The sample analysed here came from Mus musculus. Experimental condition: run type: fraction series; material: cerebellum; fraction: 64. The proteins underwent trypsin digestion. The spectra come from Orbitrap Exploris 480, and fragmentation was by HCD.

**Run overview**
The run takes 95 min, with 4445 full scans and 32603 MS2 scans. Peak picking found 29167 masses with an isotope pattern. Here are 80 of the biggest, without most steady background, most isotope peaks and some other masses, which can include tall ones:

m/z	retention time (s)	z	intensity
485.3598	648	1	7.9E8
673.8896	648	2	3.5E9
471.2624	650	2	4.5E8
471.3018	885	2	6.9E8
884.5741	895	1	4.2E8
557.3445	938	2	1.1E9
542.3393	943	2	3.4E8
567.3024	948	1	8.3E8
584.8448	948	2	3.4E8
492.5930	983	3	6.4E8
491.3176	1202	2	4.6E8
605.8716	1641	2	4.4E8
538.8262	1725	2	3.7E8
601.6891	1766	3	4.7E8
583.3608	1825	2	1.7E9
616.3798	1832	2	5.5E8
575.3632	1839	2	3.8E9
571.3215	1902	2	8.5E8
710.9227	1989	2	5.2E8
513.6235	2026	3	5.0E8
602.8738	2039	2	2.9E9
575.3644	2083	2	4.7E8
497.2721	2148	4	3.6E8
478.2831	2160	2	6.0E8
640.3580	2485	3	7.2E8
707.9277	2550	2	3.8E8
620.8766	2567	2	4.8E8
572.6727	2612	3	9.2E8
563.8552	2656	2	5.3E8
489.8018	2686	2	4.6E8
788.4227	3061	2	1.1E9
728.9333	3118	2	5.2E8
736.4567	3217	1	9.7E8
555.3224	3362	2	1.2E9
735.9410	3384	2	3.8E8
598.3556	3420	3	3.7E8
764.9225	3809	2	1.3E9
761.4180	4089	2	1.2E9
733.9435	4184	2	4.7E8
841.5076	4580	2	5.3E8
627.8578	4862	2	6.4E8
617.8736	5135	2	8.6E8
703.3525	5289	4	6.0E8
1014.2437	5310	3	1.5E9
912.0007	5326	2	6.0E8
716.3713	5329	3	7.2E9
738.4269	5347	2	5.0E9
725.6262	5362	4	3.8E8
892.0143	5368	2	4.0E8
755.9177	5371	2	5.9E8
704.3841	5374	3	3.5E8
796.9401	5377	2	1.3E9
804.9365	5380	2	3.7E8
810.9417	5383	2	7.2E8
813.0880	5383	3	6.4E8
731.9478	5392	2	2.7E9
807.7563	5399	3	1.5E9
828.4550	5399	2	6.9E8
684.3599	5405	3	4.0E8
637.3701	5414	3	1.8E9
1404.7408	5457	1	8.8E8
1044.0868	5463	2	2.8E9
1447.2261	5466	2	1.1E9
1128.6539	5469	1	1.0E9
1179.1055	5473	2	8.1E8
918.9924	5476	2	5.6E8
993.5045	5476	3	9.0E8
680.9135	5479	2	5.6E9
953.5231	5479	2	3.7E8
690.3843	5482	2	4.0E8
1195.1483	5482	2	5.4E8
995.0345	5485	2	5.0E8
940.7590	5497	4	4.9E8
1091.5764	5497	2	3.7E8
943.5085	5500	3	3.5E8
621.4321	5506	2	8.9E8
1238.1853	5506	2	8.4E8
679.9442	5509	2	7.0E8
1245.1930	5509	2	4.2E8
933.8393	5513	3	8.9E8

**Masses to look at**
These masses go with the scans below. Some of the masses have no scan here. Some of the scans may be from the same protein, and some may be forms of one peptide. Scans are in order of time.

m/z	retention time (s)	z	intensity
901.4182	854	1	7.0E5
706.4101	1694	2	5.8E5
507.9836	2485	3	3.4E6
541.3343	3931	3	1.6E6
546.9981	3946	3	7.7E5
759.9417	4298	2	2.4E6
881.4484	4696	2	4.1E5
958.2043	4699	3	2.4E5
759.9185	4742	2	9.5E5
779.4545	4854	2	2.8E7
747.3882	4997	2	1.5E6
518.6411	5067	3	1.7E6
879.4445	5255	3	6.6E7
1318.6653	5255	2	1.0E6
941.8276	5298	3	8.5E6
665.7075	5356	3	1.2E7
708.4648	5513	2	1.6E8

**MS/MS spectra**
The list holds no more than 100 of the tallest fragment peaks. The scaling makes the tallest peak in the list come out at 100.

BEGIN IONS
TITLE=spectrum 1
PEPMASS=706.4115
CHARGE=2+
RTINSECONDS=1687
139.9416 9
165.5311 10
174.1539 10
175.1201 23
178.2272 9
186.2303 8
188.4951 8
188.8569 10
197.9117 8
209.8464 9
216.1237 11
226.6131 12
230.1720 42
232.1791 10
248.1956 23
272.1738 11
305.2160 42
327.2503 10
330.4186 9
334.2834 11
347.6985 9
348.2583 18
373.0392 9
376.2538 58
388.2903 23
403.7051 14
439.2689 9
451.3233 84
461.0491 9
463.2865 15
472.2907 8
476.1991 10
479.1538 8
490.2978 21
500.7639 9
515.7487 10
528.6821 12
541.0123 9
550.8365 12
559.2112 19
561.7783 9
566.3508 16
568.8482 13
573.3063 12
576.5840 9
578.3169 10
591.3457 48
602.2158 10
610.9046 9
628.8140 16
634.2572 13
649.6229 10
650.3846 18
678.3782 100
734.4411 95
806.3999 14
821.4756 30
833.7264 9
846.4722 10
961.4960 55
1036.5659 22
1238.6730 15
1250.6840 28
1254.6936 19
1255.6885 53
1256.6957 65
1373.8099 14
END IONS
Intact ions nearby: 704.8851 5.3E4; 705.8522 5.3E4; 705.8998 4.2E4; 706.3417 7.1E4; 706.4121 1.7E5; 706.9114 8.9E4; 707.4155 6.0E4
Best match: [TMTpro]-ASGASPADK[TMTpro]
ID confidence: 98%
Protein: OTU domain-containing protein 7A (Otud7a, Q8R554)
Peak identities: 305.2160 = intact tag, 348.2583 = a1+, 376.2538 = b1+, 451.3233 = y1+, 463.2865 = b2+, 566.3508 = y2+, 591.3457 = b4+, 650.3846 = a5+, 678.3782 = b5+, 734.4411 = y4+, 821.4756 = y5+, 846.4722 = b7+, 961.4960 = b8+, 1036.5659 = y8+

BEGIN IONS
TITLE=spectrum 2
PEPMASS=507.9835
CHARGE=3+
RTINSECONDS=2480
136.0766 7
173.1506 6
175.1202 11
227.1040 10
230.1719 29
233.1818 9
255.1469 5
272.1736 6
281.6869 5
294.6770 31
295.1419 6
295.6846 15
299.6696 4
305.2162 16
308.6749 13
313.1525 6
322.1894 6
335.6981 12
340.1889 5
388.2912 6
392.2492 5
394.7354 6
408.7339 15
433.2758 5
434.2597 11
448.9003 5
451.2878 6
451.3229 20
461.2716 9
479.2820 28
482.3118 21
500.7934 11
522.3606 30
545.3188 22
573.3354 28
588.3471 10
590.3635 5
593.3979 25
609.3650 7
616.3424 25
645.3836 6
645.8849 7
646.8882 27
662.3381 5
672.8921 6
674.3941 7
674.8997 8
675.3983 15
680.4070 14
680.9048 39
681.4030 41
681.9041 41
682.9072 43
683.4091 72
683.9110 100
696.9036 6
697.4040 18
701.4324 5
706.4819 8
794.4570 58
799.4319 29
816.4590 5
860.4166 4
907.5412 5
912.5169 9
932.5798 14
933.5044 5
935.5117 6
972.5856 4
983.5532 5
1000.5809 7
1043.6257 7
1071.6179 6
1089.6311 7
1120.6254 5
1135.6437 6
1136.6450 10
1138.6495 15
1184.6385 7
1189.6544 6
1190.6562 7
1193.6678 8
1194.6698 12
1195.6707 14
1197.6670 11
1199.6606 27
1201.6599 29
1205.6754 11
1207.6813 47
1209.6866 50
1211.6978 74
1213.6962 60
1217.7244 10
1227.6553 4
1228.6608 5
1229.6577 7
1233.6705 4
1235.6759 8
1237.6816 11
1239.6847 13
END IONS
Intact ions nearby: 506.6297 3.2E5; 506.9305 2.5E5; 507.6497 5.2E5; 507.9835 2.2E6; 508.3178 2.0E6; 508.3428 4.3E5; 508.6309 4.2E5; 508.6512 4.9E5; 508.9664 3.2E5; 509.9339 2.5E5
Best match: [TMTpro]-ERPELAAK[TMTpro]
ID confidence: 99%
Protein: Transport and Golgi organization protein 6 homolog (Tango6, Q8C3S2)
Peak identities: 295.6846 = b2++, 305.2162 = intact tag, 335.6981 = b3-NH3++, 408.7339 = b4++, 434.2597 = b1+, 451.3229 = y1+, 500.7934 = b6++, 522.3606 = y2+, 573.3354 = b2-NH3+, 590.3635 = b2+, 593.3979 = y3+, 706.4819 = y4+, 799.4319 = b4-NH3+, 816.4590 = b4+, 912.5169 = b5-NH3+, 932.5798 = y6+, 972.5856 = a6+, 983.5532 = b6-NH3+, 1000.5809 = b6+, 1043.6257 = a7+, 1071.6179 = b7+

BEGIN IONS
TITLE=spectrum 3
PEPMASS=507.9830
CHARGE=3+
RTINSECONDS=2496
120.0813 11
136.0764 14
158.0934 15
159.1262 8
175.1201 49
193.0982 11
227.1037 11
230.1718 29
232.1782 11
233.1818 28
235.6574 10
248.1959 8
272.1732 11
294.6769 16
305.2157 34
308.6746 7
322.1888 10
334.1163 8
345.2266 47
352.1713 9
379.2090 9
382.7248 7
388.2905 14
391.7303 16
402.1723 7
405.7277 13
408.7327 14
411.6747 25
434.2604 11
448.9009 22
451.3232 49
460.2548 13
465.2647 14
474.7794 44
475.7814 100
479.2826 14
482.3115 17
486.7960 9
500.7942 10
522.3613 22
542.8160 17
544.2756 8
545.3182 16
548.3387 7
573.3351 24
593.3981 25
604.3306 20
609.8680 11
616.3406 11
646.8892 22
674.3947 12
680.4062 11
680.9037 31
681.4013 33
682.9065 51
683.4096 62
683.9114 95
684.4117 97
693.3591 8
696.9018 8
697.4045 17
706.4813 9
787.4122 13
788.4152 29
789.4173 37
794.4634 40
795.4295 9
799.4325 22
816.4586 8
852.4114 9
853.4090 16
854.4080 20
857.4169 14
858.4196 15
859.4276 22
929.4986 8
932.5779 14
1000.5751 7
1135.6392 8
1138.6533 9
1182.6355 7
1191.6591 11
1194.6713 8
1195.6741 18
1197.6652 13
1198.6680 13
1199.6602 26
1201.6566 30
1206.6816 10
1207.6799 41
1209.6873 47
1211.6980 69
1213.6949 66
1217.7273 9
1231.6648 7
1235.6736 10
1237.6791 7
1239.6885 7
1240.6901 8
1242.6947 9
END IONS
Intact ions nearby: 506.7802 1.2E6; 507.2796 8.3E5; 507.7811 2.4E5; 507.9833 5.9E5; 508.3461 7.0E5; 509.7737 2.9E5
Same precursor as scan 2 and at about the same time. Shared peaks include scan 2's b4++, b6+, b6++, y1+, y2+, y3+, y4+ and y6+.
Best match: [TMTpro]-ERPELAAK[TMTpro]
ID confidence: 90%
Protein: Transport and Golgi organization protein 6 homolog (Tango6, Q8C3S2)
Peak identities: 305.2157 = intact tag, 408.7327 = b4++, 434.2604 = b1+, 451.3232 = y1+, 500.7942 = b6++, 522.3613 = y2+, 573.3351 = b2-NH3+, 593.3981 = y3+, 706.4813 = y4+, 799.4325 = b4-NH3+, 816.4586 = b4+, 932.5779 = y6+, 1000.5751 = b6+

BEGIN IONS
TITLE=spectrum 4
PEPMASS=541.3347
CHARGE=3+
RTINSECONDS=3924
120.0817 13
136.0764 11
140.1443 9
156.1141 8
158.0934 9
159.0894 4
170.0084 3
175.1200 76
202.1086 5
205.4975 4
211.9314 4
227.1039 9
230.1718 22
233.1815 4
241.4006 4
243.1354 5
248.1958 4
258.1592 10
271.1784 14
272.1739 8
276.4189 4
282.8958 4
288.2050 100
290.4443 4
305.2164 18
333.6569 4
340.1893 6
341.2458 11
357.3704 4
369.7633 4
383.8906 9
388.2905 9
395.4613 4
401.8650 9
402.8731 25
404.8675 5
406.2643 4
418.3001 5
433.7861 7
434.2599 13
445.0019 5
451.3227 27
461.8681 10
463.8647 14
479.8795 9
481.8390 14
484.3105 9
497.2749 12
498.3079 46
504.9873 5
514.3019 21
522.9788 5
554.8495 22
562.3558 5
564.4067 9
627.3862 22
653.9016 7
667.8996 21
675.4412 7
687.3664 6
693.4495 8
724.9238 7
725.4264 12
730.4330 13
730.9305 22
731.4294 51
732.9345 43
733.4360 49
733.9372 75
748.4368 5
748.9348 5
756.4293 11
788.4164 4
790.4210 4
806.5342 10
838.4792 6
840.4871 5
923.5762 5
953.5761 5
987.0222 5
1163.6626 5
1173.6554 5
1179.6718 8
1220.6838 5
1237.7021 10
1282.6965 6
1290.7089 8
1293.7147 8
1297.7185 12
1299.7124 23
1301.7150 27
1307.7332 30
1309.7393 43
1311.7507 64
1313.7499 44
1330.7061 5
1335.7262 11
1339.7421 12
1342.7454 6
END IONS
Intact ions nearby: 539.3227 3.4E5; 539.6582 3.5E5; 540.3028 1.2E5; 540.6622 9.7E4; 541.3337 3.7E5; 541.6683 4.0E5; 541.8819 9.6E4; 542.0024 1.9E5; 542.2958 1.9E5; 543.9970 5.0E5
Best match: [TMTpro]-EK[TMTpro]EIPELR
ID confidence: 99%
Protein: DNA repair protein RAD50 (Rad50, P70388)
Peak identities: 158.0934 = y1-NH3+, 175.1200 = y1+, 271.1784 = y2-NH3+, 288.2050 = y2+, 305.2164 = intact tag, 340.1893 = internal EIP, 406.2643 = a1+, 433.7861 = b2++, 434.2599 = b1+, 497.2749 = y4-NH3+, 498.3079 = b3++, 514.3019 = y4+, 554.8495 = b4++, 627.3862 = y5+, 667.8996 = b6++, 675.4412 = internal K[TMTpro]EI, 756.4293 = y6+

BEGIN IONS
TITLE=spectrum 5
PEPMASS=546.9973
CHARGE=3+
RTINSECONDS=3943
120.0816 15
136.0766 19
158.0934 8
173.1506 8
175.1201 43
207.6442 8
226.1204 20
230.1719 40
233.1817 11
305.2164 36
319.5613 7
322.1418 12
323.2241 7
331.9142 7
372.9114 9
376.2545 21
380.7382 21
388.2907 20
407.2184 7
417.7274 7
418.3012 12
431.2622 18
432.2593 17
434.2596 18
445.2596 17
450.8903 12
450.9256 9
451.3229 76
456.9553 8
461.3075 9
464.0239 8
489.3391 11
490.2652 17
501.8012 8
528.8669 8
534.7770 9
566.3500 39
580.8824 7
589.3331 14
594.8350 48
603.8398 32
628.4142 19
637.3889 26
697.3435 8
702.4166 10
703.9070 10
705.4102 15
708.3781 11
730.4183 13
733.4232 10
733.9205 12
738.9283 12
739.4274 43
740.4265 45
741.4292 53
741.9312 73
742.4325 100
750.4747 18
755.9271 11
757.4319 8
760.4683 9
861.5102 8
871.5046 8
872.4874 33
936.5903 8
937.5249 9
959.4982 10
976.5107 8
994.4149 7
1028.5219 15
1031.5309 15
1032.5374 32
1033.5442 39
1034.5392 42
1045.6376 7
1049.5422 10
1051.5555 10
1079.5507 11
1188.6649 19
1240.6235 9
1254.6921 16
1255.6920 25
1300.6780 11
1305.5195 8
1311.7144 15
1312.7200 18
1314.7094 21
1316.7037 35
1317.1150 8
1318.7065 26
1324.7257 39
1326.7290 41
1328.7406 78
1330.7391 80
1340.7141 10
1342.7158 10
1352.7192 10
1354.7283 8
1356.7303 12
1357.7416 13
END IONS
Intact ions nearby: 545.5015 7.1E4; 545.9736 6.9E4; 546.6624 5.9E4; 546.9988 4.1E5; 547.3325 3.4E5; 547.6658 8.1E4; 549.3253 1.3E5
Best match: [TMTpro]-ALRDELADK[TMTpro]
ID confidence: 99%
Protein: Transport and Golgi organization protein 6 homolog (Tango6, Q8C3S2)
Peak identities: 305.2164 = intact tag, 323.2241 = b3++, 376.2545 = b1+, 380.7382 = b4++, 445.2596 = b5++, 451.3229 = y1+, 489.3391 = b2+, 501.8012 = b6++, 566.3500 = y2+, 594.8350 = b8++, 628.4142 = b3-NH3+, 637.3889 = y3+, 750.4747 = y4+, 760.4683 = b4+, 861.5102 = y5-H2O+, 871.5046 = b5-H2O+, 872.4874 = b5-NH3+, 1188.6649 = b8+

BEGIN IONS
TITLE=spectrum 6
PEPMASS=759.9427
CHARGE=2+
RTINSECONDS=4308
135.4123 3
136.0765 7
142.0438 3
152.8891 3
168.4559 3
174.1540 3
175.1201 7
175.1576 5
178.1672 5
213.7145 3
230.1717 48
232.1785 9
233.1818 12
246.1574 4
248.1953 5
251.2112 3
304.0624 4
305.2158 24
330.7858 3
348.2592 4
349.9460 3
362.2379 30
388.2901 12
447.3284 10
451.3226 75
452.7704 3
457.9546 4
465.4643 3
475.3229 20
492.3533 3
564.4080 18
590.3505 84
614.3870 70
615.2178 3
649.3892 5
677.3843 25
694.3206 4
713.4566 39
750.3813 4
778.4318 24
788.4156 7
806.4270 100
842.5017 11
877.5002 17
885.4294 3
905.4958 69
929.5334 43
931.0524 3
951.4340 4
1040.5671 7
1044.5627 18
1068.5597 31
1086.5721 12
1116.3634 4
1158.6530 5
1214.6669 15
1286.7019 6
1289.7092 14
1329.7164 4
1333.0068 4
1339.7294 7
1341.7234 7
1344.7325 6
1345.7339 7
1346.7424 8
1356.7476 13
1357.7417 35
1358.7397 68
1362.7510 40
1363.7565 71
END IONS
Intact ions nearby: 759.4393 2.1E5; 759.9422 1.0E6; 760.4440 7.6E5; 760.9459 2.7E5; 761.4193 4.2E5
Best match: [TMTpro]-GIDSEVYK[TMTpro]
ID confidence: 99%
Protein: Potassium/sodium hyperpolarization-activated cyclic nucleotide-gated channel 2 (Hcn2, O88703)
Peak identities: 136.0765 = immonium Y, 305.2158 = intact tag, 362.2379 = b1+, 447.3284 = a2+, 451.3226 = y1+, 475.3229 = b2+, 590.3505 = b3+, 614.3870 = y2+, 649.3892 = a4+, 677.3843 = b4+, 713.4566 = y3+, 778.4318 = a5+, 788.4156 = b5-H2O+, 806.4270 = b5+, 842.5017 = y4+, 877.5002 = a6+, 905.4958 = b6+, 929.5334 = y5+, 1040.5671 = a7+, 1044.5627 = y6+, 1068.5597 = b7+

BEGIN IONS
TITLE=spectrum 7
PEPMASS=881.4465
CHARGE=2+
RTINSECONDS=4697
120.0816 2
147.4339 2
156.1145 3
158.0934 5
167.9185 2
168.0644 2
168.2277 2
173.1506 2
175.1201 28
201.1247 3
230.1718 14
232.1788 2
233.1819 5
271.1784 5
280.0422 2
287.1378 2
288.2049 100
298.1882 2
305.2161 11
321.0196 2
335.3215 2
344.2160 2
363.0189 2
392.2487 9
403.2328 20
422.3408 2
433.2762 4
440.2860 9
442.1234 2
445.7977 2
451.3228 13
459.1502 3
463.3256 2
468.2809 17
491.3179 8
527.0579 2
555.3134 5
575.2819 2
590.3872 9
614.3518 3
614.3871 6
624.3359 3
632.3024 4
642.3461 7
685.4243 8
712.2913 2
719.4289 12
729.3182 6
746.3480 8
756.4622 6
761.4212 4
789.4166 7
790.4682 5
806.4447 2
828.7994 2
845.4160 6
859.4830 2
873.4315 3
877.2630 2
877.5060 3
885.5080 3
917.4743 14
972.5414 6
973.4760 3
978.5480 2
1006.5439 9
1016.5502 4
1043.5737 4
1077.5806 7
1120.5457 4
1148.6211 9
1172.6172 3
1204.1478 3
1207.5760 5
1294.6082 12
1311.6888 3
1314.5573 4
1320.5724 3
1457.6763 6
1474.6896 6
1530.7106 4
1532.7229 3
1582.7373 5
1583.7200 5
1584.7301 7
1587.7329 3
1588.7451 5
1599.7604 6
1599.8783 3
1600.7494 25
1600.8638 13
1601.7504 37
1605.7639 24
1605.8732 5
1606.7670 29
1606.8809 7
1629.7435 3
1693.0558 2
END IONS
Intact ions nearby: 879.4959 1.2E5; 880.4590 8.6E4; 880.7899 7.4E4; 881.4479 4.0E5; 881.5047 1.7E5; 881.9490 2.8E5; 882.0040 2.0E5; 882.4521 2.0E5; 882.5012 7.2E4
Best match: [TMTpro]-YSSFQVNGGDDIR
ID confidence: 99%
Protein: PAN2-PAN3 deadenylation complex catalytic subunit Pan2 (Pan2, Q8BGF7)
Peak identities: 120.0816 = immonium F, 158.0934 = y1-NH3+, 175.1201 = y1+, 271.1784 = y2-NH3+, 288.2049 = y2+, 305.2161 = intact tag, 403.2328 = y3+, 440.2860 = a1+, 468.2809 = b1+, 555.3134 = b2+, 575.2819 = y5+, 614.3518 = a3+, 624.3359 = b3-H2O+, 632.3024 = y6+, 642.3461 = b3+, 729.3182 = y7-NH3+, 746.3480 = y7+, 761.4212 = a4+, 789.4166 = b4+, 845.4160 = y8+, 917.4743 = b5+, 973.4760 = y9+, 1016.5502 = b6+, 1120.5457 = y10+, 1207.5760 = y11+, 1294.6082 = y12+, 1474.6896 = b11+

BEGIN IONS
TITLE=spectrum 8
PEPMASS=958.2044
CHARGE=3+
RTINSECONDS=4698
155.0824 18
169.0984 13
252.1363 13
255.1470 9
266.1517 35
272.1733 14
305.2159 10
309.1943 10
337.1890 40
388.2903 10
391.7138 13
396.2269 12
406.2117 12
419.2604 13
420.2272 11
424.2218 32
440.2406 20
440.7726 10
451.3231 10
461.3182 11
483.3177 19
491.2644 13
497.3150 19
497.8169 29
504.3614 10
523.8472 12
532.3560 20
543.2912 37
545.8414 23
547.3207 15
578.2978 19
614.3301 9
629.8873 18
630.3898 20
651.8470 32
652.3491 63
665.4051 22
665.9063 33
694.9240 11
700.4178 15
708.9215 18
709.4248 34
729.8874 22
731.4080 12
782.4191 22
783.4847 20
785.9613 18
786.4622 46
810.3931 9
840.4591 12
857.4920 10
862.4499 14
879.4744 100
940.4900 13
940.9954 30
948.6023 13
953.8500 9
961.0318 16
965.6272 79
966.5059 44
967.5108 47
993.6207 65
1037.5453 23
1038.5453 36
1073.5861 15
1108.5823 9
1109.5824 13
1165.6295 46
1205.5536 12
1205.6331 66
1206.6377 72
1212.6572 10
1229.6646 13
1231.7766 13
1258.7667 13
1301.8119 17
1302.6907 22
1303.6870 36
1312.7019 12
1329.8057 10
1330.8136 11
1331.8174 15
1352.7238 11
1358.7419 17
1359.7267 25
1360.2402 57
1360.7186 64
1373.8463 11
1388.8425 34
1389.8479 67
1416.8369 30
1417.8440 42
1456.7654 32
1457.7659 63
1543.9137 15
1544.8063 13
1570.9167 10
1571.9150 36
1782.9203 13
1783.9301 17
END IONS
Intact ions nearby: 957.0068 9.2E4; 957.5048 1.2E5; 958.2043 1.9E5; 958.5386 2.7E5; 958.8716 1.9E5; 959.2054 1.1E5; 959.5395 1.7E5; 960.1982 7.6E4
Best match: [TMTpro]-RAPPGPLPPAASPGPPAASPPAAPSSPR
ID confidence: 99%
Protein: Potassium/sodium hyperpolarization-activated cyclic nucleotide-gated channel 2 (Hcn2, O88703)
Peak identities: 155.0824 = internal PG, 169.0984 = internal AP, 252.1363 = internal PPG, 255.1470 = y2-NH3+, 266.1517 = internal APP, 272.1733 = y2+, 305.2159 = intact tag, 337.1890 = internal PPAA, 391.7138 = y8++, 420.2272 = internal PGPPA, 424.2218 = internal PPAAS, 440.2406 = y9++, 440.7726 = b6++, 461.3182 = b1+, 491.2644 = internal PGPPAA, 497.3150 = b7++, 504.3614 = a2+, 532.3560 = b2+, 543.2912 = y5+, 545.8414 = b8++, 614.3301 = y6+, 629.8873 = b10++, 630.3898 = b10++ 13C, 651.8470 = y14++, 665.4051 = b11++, 665.9063 = b11++ 13C, 708.9215 = b12++, 782.4191 = y8+, 783.4847 = b5+, 785.9613 = b14++, 862.4499 = y9-NH3+, 879.4744 = y9+, 940.4900 = y21++, 965.6272 = a7+, 966.5059 = y10+, 967.5108 = y10+ 13C, 993.6207 = b7+, 1037.5453 = y11+, 1108.5823 = y12+, 1205.6331 = y13+, 1206.6377 = y27++, 1258.7667 = b10+, 1301.8119 = a11+, 1302.6907 = y14+, 1329.8057 = b11+, 1330.8136 = b11+ 13C, 1331.8174 = b11+ 13C2, 1388.8425 = a12+, 1416.8369 = b12+, 1417.8440 = b12+ 13C, 1456.7654 = y16+, 1570.9167 = b14+, 1782.9203 = y20+, 1783.9301 = y20+ 13C

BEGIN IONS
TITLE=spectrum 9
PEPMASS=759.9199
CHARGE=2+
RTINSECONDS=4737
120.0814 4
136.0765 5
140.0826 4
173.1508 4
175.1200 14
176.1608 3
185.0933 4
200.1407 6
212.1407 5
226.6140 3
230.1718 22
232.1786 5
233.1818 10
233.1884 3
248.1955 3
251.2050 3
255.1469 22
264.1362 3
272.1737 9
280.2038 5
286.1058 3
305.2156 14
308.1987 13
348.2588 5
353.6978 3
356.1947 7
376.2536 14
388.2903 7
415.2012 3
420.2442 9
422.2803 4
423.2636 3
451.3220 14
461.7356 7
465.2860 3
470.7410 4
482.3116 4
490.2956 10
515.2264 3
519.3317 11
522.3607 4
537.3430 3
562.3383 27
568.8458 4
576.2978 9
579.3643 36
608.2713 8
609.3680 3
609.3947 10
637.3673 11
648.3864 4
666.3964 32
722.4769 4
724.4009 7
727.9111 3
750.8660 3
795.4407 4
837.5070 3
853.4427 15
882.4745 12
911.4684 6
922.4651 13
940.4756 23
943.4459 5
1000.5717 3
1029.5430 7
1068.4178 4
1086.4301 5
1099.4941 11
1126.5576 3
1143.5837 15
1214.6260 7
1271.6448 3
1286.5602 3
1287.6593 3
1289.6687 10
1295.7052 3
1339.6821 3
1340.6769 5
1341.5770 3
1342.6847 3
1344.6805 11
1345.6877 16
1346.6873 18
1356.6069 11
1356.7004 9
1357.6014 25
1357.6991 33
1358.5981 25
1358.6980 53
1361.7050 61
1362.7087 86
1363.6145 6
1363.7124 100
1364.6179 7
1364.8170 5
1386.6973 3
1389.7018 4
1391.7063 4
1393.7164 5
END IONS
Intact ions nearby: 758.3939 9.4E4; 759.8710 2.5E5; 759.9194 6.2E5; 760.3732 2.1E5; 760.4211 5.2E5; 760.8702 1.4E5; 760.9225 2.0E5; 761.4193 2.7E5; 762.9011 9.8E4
Best match: [TMTpro]-ANFSESPPLPR
ID confidence: 99%
Protein: Proline rich 36 (Prr36, E9PV26)
Peak identities: 120.0814 = immonium F, 175.1200 = y1+, 255.1469 = y2-NH3+, 272.1737 = y2+, 305.2156 = intact tag, 308.1987 = internal PPL, 348.2588 = a1+, 376.2536 = b1+, 465.2860 = y4-NH3+, 482.3116 = y4+, 490.2956 = b2+, 562.3383 = y5-NH3+, 579.3643 = y5+, 609.3680 = a3+, 637.3673 = b3+, 648.3864 = y6-H2O+, 666.3964 = y6+, 724.4009 = b4+, 795.4407 = y7+, 853.4427 = b5+, 882.4745 = y8+, 922.4651 = b6-H2O+, 940.4756 = b6+, 1029.5430 = y9+, 1126.5576 = y10-NH3+, 1143.5837 = y10+

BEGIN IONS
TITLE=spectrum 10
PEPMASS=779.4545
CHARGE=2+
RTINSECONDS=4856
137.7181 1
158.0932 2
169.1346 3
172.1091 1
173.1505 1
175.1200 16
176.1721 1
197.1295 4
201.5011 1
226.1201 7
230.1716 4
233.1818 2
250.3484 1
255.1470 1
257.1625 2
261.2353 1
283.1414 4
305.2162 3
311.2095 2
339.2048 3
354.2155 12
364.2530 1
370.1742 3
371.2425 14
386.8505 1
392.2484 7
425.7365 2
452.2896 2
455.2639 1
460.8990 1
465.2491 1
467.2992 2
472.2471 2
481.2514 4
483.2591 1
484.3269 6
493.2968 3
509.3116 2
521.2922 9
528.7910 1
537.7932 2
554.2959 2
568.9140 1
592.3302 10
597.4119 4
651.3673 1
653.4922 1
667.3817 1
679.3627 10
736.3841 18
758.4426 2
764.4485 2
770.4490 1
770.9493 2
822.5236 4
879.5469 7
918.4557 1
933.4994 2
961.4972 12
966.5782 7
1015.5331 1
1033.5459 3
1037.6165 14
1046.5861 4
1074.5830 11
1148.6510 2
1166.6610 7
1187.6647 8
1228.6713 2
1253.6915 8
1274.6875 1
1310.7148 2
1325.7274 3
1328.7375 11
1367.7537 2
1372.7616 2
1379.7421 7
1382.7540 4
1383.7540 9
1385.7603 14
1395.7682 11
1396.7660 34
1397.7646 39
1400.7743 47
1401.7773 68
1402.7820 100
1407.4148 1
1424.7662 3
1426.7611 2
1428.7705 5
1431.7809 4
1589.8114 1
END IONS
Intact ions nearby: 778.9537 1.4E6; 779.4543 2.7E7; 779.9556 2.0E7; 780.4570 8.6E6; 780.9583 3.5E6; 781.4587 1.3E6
Best match: [TMTpro]-SEASGPQLLPVR
ID confidence: 99%
Protein: NAD kinase 2, mitochondrial (Nadk2, Q8C5H8)
Peak identities: 158.0932 = y1-NH3+, 175.1200 = y1+, 257.1625 = y2-NH3+, 283.1414 = internal GPQ, 305.2162 = intact tag, 339.2048 = internal PQL, 354.2155 = y3-NH3+, 364.2530 = a1+, 370.1742 = internal SGPQ, 371.2425 = y3+, 392.2484 = b1+, 452.2896 = internal PQLL, 467.2992 = y4-NH3+, 484.3269 = y4+, 493.2968 = a2+, 521.2922 = b2+, 592.3302 = b3+, 597.4119 = y5+, 651.3673 = a4+, 679.3627 = b4+, 736.3841 = b5+, 770.4490 = precursor-H2O++, 770.9493 = precursor-H2O++ 13C, 822.5236 = y7+, 879.5469 = y8+, 933.4994 = a7+, 961.4972 = b7+, 966.5782 = y9+, 1037.6165 = y10+, 1046.5861 = a8+, 1074.5830 = b8+, 1148.6510 = y11-H2O+, 1166.6610 = y11+, 1187.6647 = b9+

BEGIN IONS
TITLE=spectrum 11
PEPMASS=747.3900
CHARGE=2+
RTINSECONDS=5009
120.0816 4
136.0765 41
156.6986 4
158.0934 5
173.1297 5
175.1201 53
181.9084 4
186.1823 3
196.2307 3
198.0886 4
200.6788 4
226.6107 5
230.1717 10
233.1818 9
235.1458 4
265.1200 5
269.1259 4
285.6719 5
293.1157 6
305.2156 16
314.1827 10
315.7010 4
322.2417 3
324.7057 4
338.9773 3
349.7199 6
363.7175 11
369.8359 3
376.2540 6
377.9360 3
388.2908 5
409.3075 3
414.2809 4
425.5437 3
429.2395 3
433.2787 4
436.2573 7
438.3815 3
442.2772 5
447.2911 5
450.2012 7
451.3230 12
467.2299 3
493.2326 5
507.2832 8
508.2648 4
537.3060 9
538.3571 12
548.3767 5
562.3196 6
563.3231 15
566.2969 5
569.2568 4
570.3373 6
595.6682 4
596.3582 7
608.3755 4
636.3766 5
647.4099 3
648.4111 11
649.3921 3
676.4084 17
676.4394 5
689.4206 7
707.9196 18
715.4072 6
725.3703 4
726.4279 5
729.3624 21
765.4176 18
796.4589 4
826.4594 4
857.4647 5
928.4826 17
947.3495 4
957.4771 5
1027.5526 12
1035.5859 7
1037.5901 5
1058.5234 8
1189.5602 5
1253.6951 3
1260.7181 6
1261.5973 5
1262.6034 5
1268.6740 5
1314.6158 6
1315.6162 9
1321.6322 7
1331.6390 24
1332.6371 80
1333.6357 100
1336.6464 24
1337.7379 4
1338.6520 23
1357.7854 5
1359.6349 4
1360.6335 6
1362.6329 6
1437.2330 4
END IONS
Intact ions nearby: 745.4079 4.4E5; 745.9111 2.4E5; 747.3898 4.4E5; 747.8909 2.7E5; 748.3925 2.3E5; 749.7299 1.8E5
Best match: [TMTpro]-MTVEYVYER
ID confidence: 99%
Protein: NF-kappa-B-repressing factor (Nkrf, Q8BY02)
Peak identities: 136.0765 = immonium Y, 158.0934 = y1-NH3+, 175.1201 = y1+, 305.2156 = intact tag, 436.2573 = b1+, 450.2012 = y3-NH3+, 467.2299 = y3+, 493.2326 = internal TVEY, 537.3060 = b2+, 566.2969 = y4+, 608.3755 = a3+, 636.3766 = b3+, 729.3624 = y5+, 765.4176 = b4+, 928.4826 = b5+, 957.4771 = y7+, 1027.5526 = b6+, 1058.5234 = y8+

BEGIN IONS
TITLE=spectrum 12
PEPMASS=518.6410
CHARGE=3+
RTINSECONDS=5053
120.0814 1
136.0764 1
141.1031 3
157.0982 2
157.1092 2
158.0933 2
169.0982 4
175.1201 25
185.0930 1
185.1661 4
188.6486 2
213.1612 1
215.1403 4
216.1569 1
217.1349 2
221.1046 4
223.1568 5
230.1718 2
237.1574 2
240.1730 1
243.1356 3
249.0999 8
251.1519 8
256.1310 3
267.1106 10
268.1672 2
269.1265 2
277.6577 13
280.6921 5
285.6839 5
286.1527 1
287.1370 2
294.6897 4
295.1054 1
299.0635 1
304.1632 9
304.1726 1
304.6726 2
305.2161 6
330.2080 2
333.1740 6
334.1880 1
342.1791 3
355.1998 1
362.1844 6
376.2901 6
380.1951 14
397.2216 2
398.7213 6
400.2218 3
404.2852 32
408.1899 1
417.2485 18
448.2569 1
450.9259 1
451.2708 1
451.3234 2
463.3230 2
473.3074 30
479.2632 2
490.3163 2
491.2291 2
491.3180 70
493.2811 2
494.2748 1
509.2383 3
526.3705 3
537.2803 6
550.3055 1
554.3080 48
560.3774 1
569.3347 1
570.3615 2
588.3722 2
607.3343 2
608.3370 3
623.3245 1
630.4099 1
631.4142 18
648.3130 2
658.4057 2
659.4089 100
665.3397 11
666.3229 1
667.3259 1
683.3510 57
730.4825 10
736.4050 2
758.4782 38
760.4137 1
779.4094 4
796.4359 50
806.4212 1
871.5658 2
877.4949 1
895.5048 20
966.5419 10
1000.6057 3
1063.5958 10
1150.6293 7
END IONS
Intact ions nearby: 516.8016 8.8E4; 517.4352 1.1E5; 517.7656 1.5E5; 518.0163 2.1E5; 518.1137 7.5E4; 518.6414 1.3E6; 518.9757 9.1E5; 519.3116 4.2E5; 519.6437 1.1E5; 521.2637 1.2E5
Best match: [TMTpro]-VSPAVIEHLER
ID confidence: 99%
Protein: Glutamyl-tRNA(Gln) amidotransferase subunit C, mitochondrial (Gatc, Q8CBY0)
Peak identities: 141.1031 = internal PA-CO, 157.0982 = internal SP-CO, 157.1092 = y1-H2O+, 158.0933 = y1-NH3+, 169.0982 = internal PA, 175.1201 = y1+, 185.0930 = internal SP, 185.1661 = internal VI-CO, 213.1612 = internal VI, 215.1403 = internal IE-CO, 223.1568 = internal HL-CO, 243.1356 = internal IE, 249.0999 = internal EH-H2O, 251.1519 = internal HL, 256.1310 = internal SPA, 267.1106 = internal EH, 268.1672 = internal PAV, 277.6577 = y4++, 286.1527 = y2-H2O+, 287.1370 = y2-NH3+, 304.1632 = y2+, 305.2161 = intact tag, 333.1740 = y5-H2O++, 342.1791 = y5++, 355.1998 = internal SPAV, 362.1844 = internal IEH-H2O, 376.2901 = a1+, 380.1951 = internal IEH, 398.7213 = y6++, 400.2218 = y3-NH3+, 404.2852 = b1+, 417.2485 = y3+, 448.2569 = y7++, 463.3230 = a2+, 473.3074 = b2-H2O+, 479.2632 = internal VIEH, 491.3180 = b2+, 493.2811 = internal IEHL, 509.2383 = internal EHLE, 537.2803 = y4-NH3+, 554.3080 = y4+, 560.3774 = a3+, 569.3347 = b8++, 570.3615 = b3-H2O+, 588.3722 = b3+, 631.4142 = a4+, 659.4089 = b4+, 665.3397 = y5-H2O+, 666.3229 = y5-NH3+, 683.3510 = y5+, 730.4825 = a5+, 758.4782 = b5+, 779.4094 = y6-NH3+, 796.4359 = y6+, 871.5658 = b6+, 877.4949 = y7-H2O+, 895.5048 = y7+, 966.5419 = y8+, 1000.6057 = b7+, 1063.5958 = y9+, 1150.6293 = y10+

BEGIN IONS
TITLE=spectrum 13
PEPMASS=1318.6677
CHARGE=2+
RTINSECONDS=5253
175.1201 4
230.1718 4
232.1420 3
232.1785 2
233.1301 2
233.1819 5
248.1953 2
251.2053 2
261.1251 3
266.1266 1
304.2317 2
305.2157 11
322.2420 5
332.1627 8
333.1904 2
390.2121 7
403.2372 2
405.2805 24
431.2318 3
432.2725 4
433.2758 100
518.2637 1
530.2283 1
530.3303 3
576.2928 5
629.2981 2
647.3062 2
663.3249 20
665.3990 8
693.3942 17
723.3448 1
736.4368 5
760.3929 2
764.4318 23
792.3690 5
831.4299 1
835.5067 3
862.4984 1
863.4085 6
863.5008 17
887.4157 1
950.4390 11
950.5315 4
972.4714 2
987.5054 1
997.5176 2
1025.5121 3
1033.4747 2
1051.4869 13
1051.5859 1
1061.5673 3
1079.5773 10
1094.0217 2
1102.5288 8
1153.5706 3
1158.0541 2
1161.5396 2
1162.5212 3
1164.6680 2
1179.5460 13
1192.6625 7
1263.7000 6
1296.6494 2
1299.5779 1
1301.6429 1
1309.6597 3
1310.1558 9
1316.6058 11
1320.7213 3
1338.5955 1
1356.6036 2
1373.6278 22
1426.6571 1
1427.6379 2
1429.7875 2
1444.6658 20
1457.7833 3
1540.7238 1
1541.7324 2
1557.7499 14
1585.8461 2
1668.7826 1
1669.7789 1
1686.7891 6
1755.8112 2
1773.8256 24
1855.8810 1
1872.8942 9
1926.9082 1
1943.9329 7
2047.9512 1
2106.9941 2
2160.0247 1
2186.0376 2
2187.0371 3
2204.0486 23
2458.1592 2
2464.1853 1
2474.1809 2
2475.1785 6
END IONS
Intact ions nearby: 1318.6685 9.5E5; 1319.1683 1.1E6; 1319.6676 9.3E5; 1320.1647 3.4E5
Best match: [TMTpro]-QPYAVSELAGHQTSAESWGTGR
ID confidence: 99%
Protein: Large ribosomal subunit protein uL4 (Rpl4, Q9D8E6)
Peak identities: 175.1201 = y1+, 232.1420 = y2+, 233.1301 = internal PY-CO, 261.1251 = internal PY, 266.1266 = internal HQ, 305.2157 = intact tag, 332.1627 = internal PYA, 333.1904 = y3+, 390.2121 = y4+, 405.2805 = a1+, 431.2318 = internal PYAV, 433.2758 = b1+, 518.2637 = internal PYAVS, 530.3303 = b2+, 576.2928 = y5+, 647.3062 = internal PYAVSE, 663.3249 = y6+, 665.3990 = a3+, 693.3942 = b3+, 736.4368 = a4+, 764.4318 = b4+, 792.3690 = y7+, 835.5067 = a5+, 863.4085 = y8+, 863.5008 = b5+, 887.4157 = y17++, 950.4390 = y9+, 950.5315 = b6+, 972.4714 = y19++, 987.5054 = b16++, 1033.4747 = y10-H2O+, 1051.4869 = y10+, 1051.5859 = a7+, 1061.5673 = b7-H2O+, 1079.5773 = b7+, 1094.0217 = y21-NH3++, 1102.5288 = y21++, 1161.5396 = y11-H2O+, 1162.5212 = y11-NH3+, 1164.6680 = a8+, 1179.5460 = y11+, 1192.6625 = b8+, 1263.7000 = b9+, 1299.5779 = y12-NH3+, 1309.6597 = precursor-H2O++, 1310.1558 = precursor-NH3++, 1316.6058 = y12+, 1320.7213 = b10+, 1356.6036 = y13-NH3+, 1373.6278 = y13+, 1426.6571 = y14-H2O+, 1427.6379 = y14-NH3+, 1429.7875 = a11+, 1444.6658 = y14+, 1457.7833 = b11+, 1540.7238 = y15-NH3+, 1541.7324 = y15-NH3+ 13C, 1557.7499 = y15+, 1585.8461 = b12+, 1668.7826 = y16-H2O+, 1669.7789 = y16-NH3+, 1686.7891 = y16+, 1755.8112 = y17-H2O+, 1773.8256 = y17+, 1855.8810 = y18-NH3+, 1872.8942 = y18+, 1926.9082 = y19-NH3+, 1943.9329 = y19+, 2106.9941 = y20+, 2186.0376 = y21-H2O+, 2187.0371 = y21-NH3+, 2204.0486 = y21+

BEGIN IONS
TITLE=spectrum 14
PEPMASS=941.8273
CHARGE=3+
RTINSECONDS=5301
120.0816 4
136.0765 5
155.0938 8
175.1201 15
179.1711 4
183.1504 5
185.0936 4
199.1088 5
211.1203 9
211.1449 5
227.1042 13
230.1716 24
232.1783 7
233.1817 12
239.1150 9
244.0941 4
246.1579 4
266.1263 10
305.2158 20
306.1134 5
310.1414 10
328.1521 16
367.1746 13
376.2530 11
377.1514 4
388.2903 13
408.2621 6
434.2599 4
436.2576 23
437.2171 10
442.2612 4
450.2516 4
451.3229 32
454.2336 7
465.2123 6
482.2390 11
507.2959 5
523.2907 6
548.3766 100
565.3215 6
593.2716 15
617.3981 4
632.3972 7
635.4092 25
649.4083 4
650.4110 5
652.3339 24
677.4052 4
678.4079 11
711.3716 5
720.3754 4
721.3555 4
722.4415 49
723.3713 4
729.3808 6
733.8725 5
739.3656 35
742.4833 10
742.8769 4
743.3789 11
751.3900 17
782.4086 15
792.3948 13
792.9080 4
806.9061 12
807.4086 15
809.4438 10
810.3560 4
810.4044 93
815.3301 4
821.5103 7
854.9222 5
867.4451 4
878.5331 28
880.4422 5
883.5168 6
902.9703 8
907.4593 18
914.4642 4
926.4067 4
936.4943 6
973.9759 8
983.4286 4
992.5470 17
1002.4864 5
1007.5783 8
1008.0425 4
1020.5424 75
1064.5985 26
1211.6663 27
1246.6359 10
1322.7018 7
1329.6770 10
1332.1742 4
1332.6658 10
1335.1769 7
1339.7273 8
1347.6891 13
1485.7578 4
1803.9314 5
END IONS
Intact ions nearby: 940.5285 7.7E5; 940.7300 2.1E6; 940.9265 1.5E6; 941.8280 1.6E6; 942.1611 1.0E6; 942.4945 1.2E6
Best match: [TMTpro]-MSESAPLPETHQFGEGVSSPK[TMTpro]
ID confidence: 99%
Protein: Neurosecretory protein VGF (Vgf, Q0VGU4)
Peak identities: 120.0816 = immonium F, 183.1504 = internal PL-CO, 185.0936 = internal SP, 199.1088 = internal PE-CO, 211.1203 = internal TH-CO, 211.1449 = internal PL, 227.1042 = internal PE, 239.1150 = internal TH, 244.0941 = internal GEG, 266.1263 = internal HQ, 305.2158 = intact tag, 310.1414 = internal PET-H2O, 328.1521 = internal PET, 367.1746 = internal THQ, 408.2621 = a1+, 436.2576 = b1+, 451.3229 = y1+, 465.2123 = internal PETH, 523.2907 = b2+, 548.3766 = y2+, 593.2716 = internal PETHQ, 617.3981 = y3-H2O+, 635.4092 = y3+, 652.3339 = b3+, 711.3716 = a4+, 721.3555 = b4-H2O+, 722.4415 = y4+, 733.8725 = b11-H2O++, 739.3656 = b4+, 742.8769 = b11++, 782.4086 = a5+, 792.3948 = b5-H2O+, 806.9061 = b12++, 807.4086 = b12++ 13C, 810.4044 = b5+, 821.5103 = y5+, 878.5331 = y6+, 880.4422 = b13++, 907.4593 = b6+, 992.5470 = a7+, 1007.5783 = y7+, 1020.5424 = b7+, 1064.5985 = y8+, 1211.6663 = y9+, 1246.6359 = b9+, 1322.7018 = y10-NH3+, 1329.6770 = b10-H2O+, 1339.7273 = y10+, 1347.6891 = b10+, 1803.9314 = y14+

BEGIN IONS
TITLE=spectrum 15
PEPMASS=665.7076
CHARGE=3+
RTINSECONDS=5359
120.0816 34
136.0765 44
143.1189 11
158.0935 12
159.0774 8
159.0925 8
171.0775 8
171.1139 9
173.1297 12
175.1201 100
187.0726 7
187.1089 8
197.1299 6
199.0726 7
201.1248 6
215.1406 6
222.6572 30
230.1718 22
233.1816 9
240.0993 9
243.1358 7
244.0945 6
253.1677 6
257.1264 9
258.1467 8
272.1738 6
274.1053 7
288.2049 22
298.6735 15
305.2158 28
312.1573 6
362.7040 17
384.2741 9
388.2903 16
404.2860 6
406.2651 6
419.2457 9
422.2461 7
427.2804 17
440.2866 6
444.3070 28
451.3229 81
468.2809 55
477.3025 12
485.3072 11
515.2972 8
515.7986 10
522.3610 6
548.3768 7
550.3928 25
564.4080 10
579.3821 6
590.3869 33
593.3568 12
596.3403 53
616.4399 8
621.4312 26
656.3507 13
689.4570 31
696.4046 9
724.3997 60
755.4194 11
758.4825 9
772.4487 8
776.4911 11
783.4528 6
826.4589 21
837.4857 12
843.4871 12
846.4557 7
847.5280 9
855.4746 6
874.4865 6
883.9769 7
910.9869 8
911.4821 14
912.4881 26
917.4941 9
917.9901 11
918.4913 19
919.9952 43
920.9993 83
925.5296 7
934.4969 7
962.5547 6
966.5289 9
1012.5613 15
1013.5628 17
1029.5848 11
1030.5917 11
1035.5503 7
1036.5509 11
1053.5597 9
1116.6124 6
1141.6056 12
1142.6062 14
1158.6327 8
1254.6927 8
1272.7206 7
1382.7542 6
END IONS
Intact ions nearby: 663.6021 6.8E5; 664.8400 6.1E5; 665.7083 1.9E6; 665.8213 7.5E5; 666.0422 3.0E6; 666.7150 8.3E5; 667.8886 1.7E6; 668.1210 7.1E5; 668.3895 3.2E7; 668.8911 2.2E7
Best match: [TMTpro]-YQQLESVAVNDIRR
ID confidence: 99%
Protein: Bridge-like lipid transfer protein family member 1 (Bltp1, A2AAE1)
Peak identities: 136.0765 = immonium Y, 158.0935 = y1-NH3+, 175.1201 = y1+, 222.6572 = y3++, 258.1467 = internal SVA, 305.2158 = intact tag, 422.2461 = y7++, 427.2804 = y3-NH3+, 440.2866 = a1+, 444.3070 = y3+, 468.2809 = b1+, 515.2972 = y9++, 596.3403 = b2+, 656.3507 = y5-NH3+, 696.4046 = a3+, 724.3997 = b3+, 755.4194 = y6-NH3+, 772.4487 = y6+, 826.4589 = y7-NH3+, 837.4857 = b4+, 843.4871 = y7+, 925.5296 = y8-NH3+, 966.5289 = b5+, 1012.5613 = y9-NH3+, 1013.5628 = y9-NH3+ 13C, 1029.5848 = y9+, 1030.5917 = y9+ 13C, 1035.5503 = b6-H2O+, 1053.5597 = b6+, 1141.6056 = y10-NH3+, 1142.6062 = y10-NH3+ 13C, 1158.6327 = y10+, 1254.6927 = y11-NH3+, 1382.7542 = y12-NH3+

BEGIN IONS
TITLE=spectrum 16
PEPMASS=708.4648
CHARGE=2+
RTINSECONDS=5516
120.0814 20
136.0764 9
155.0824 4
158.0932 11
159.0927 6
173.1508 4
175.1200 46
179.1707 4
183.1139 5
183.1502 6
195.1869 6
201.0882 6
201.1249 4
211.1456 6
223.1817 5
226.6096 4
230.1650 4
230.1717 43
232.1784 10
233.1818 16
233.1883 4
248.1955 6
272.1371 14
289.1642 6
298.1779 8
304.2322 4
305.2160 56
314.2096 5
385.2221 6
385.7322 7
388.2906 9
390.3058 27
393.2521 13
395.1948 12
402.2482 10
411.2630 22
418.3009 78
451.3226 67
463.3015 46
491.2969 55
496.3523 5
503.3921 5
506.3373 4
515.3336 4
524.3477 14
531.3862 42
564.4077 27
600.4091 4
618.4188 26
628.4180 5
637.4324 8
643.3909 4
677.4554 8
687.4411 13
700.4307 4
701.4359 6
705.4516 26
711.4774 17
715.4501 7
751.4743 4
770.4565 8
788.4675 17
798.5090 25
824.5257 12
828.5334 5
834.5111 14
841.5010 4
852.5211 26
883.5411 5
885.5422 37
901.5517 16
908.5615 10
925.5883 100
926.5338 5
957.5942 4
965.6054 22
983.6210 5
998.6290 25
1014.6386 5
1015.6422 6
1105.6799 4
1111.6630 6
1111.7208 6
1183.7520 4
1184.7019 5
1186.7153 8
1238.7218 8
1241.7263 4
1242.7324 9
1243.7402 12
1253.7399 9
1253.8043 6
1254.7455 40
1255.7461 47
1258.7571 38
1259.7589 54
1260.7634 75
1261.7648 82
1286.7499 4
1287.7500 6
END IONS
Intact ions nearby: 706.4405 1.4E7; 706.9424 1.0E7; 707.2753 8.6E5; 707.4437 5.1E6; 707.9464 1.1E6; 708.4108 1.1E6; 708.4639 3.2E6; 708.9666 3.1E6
Best match: [TMTpro]-LLSSFLK[TMTpro]
ID confidence: 50%
Other possibilities: [TMTpro]-LISSFLK[TMTpro], 50%
Protein: Phosphoacetylglucosamine mutase (Pgm3, Q9CYR6) (or a close relative)
Peak identities (best match): 120.0814 = immonium F, 305.2160 = intact tag, 390.3058 = a1+, 418.3009 = b1+, 451.3226 = y1+, 503.3921 = a2+, 531.3862 = b2+, 564.4077 = y2+, 600.4091 = b3-H2O+, 618.4188 = b3+, 677.4554 = a4+, 687.4411 = b4-H2O+, 705.4516 = b4+, 711.4774 = y3+, 798.5090 = y4+, 824.5257 = a5+, 834.5111 = b5-H2O+, 852.5211 = b5+, 885.5422 = y5+, 965.6054 = b6+, 998.6290 = y6+

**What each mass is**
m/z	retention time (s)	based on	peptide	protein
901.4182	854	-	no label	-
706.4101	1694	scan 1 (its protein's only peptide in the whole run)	[TMTpro]-ASGASPADK[TMTpro]	Otud7a (rests on one peptide)
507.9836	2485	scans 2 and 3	[TMTpro]-ERPELAAK[TMTpro]	Tango6
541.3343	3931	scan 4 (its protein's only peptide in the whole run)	[TMTpro]-EK[TMTpro]EIPELR	Rad50 (rests on one peptide)
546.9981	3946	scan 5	[TMTpro]-ALRDELADK[TMTpro]	Tango6
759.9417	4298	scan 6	[TMTpro]-GIDSEVYK[TMTpro]	Hcn2
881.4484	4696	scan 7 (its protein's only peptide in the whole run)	[TMTpro]-YSSFQVNGGDDIR	Pan2 (rests on one peptide)
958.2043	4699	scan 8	[TMTpro]-RAPPGPLPPAASPGPPAASPPAAPSSPR	Hcn2
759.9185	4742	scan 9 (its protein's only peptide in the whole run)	[TMTpro]-ANFSESPPLPR	Prr36 (rests on one peptide)
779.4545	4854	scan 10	[TMTpro]-SEASGPQLLPVR	Nadk2
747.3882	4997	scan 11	[TMTpro]-MTVEYVYER	Nkrf
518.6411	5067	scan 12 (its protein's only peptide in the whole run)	[TMTpro]-VSPAVIEHLER	Gatc (rests on one peptide)
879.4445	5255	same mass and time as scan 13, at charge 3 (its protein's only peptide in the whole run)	[TMTpro]-QPYAVSELAGHQTSAESWGTGR	Rpl4 (rests on one peptide)
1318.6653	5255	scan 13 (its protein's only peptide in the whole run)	[TMTpro]-QPYAVSELAGHQTSAESWGTGR	Rpl4 (rests on one peptide)
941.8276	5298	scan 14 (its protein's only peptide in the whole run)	[TMTpro]-MSESAPLPETHQFGEGVSSPK[TMTpro]	Vgf (rests on one peptide)
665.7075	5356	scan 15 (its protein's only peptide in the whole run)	[TMTpro]-YQQLESVAVNDIRR	Bltp1 (rests on one peptide)
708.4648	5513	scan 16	[TMTpro]-LLSSFLK[TMTpro] (I or L uncertain)	Pgm3 (or a close relative)

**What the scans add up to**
- Scans 2, 3 and 5: 2 peptides of Transport and Golgi organization protein 6 homolog (Tango6, Q8C3S2). These scans cover residues 75-83 and 412-419 of its 1079 residues.
- Scans 6 and 8: 2 peptides of Potassium/sodium hyperpolarization-activated cyclic nucleotide-gated channel 2 (Hcn2, O88703). These scans cover residues 284-291 and 732-759 of its 863 residues.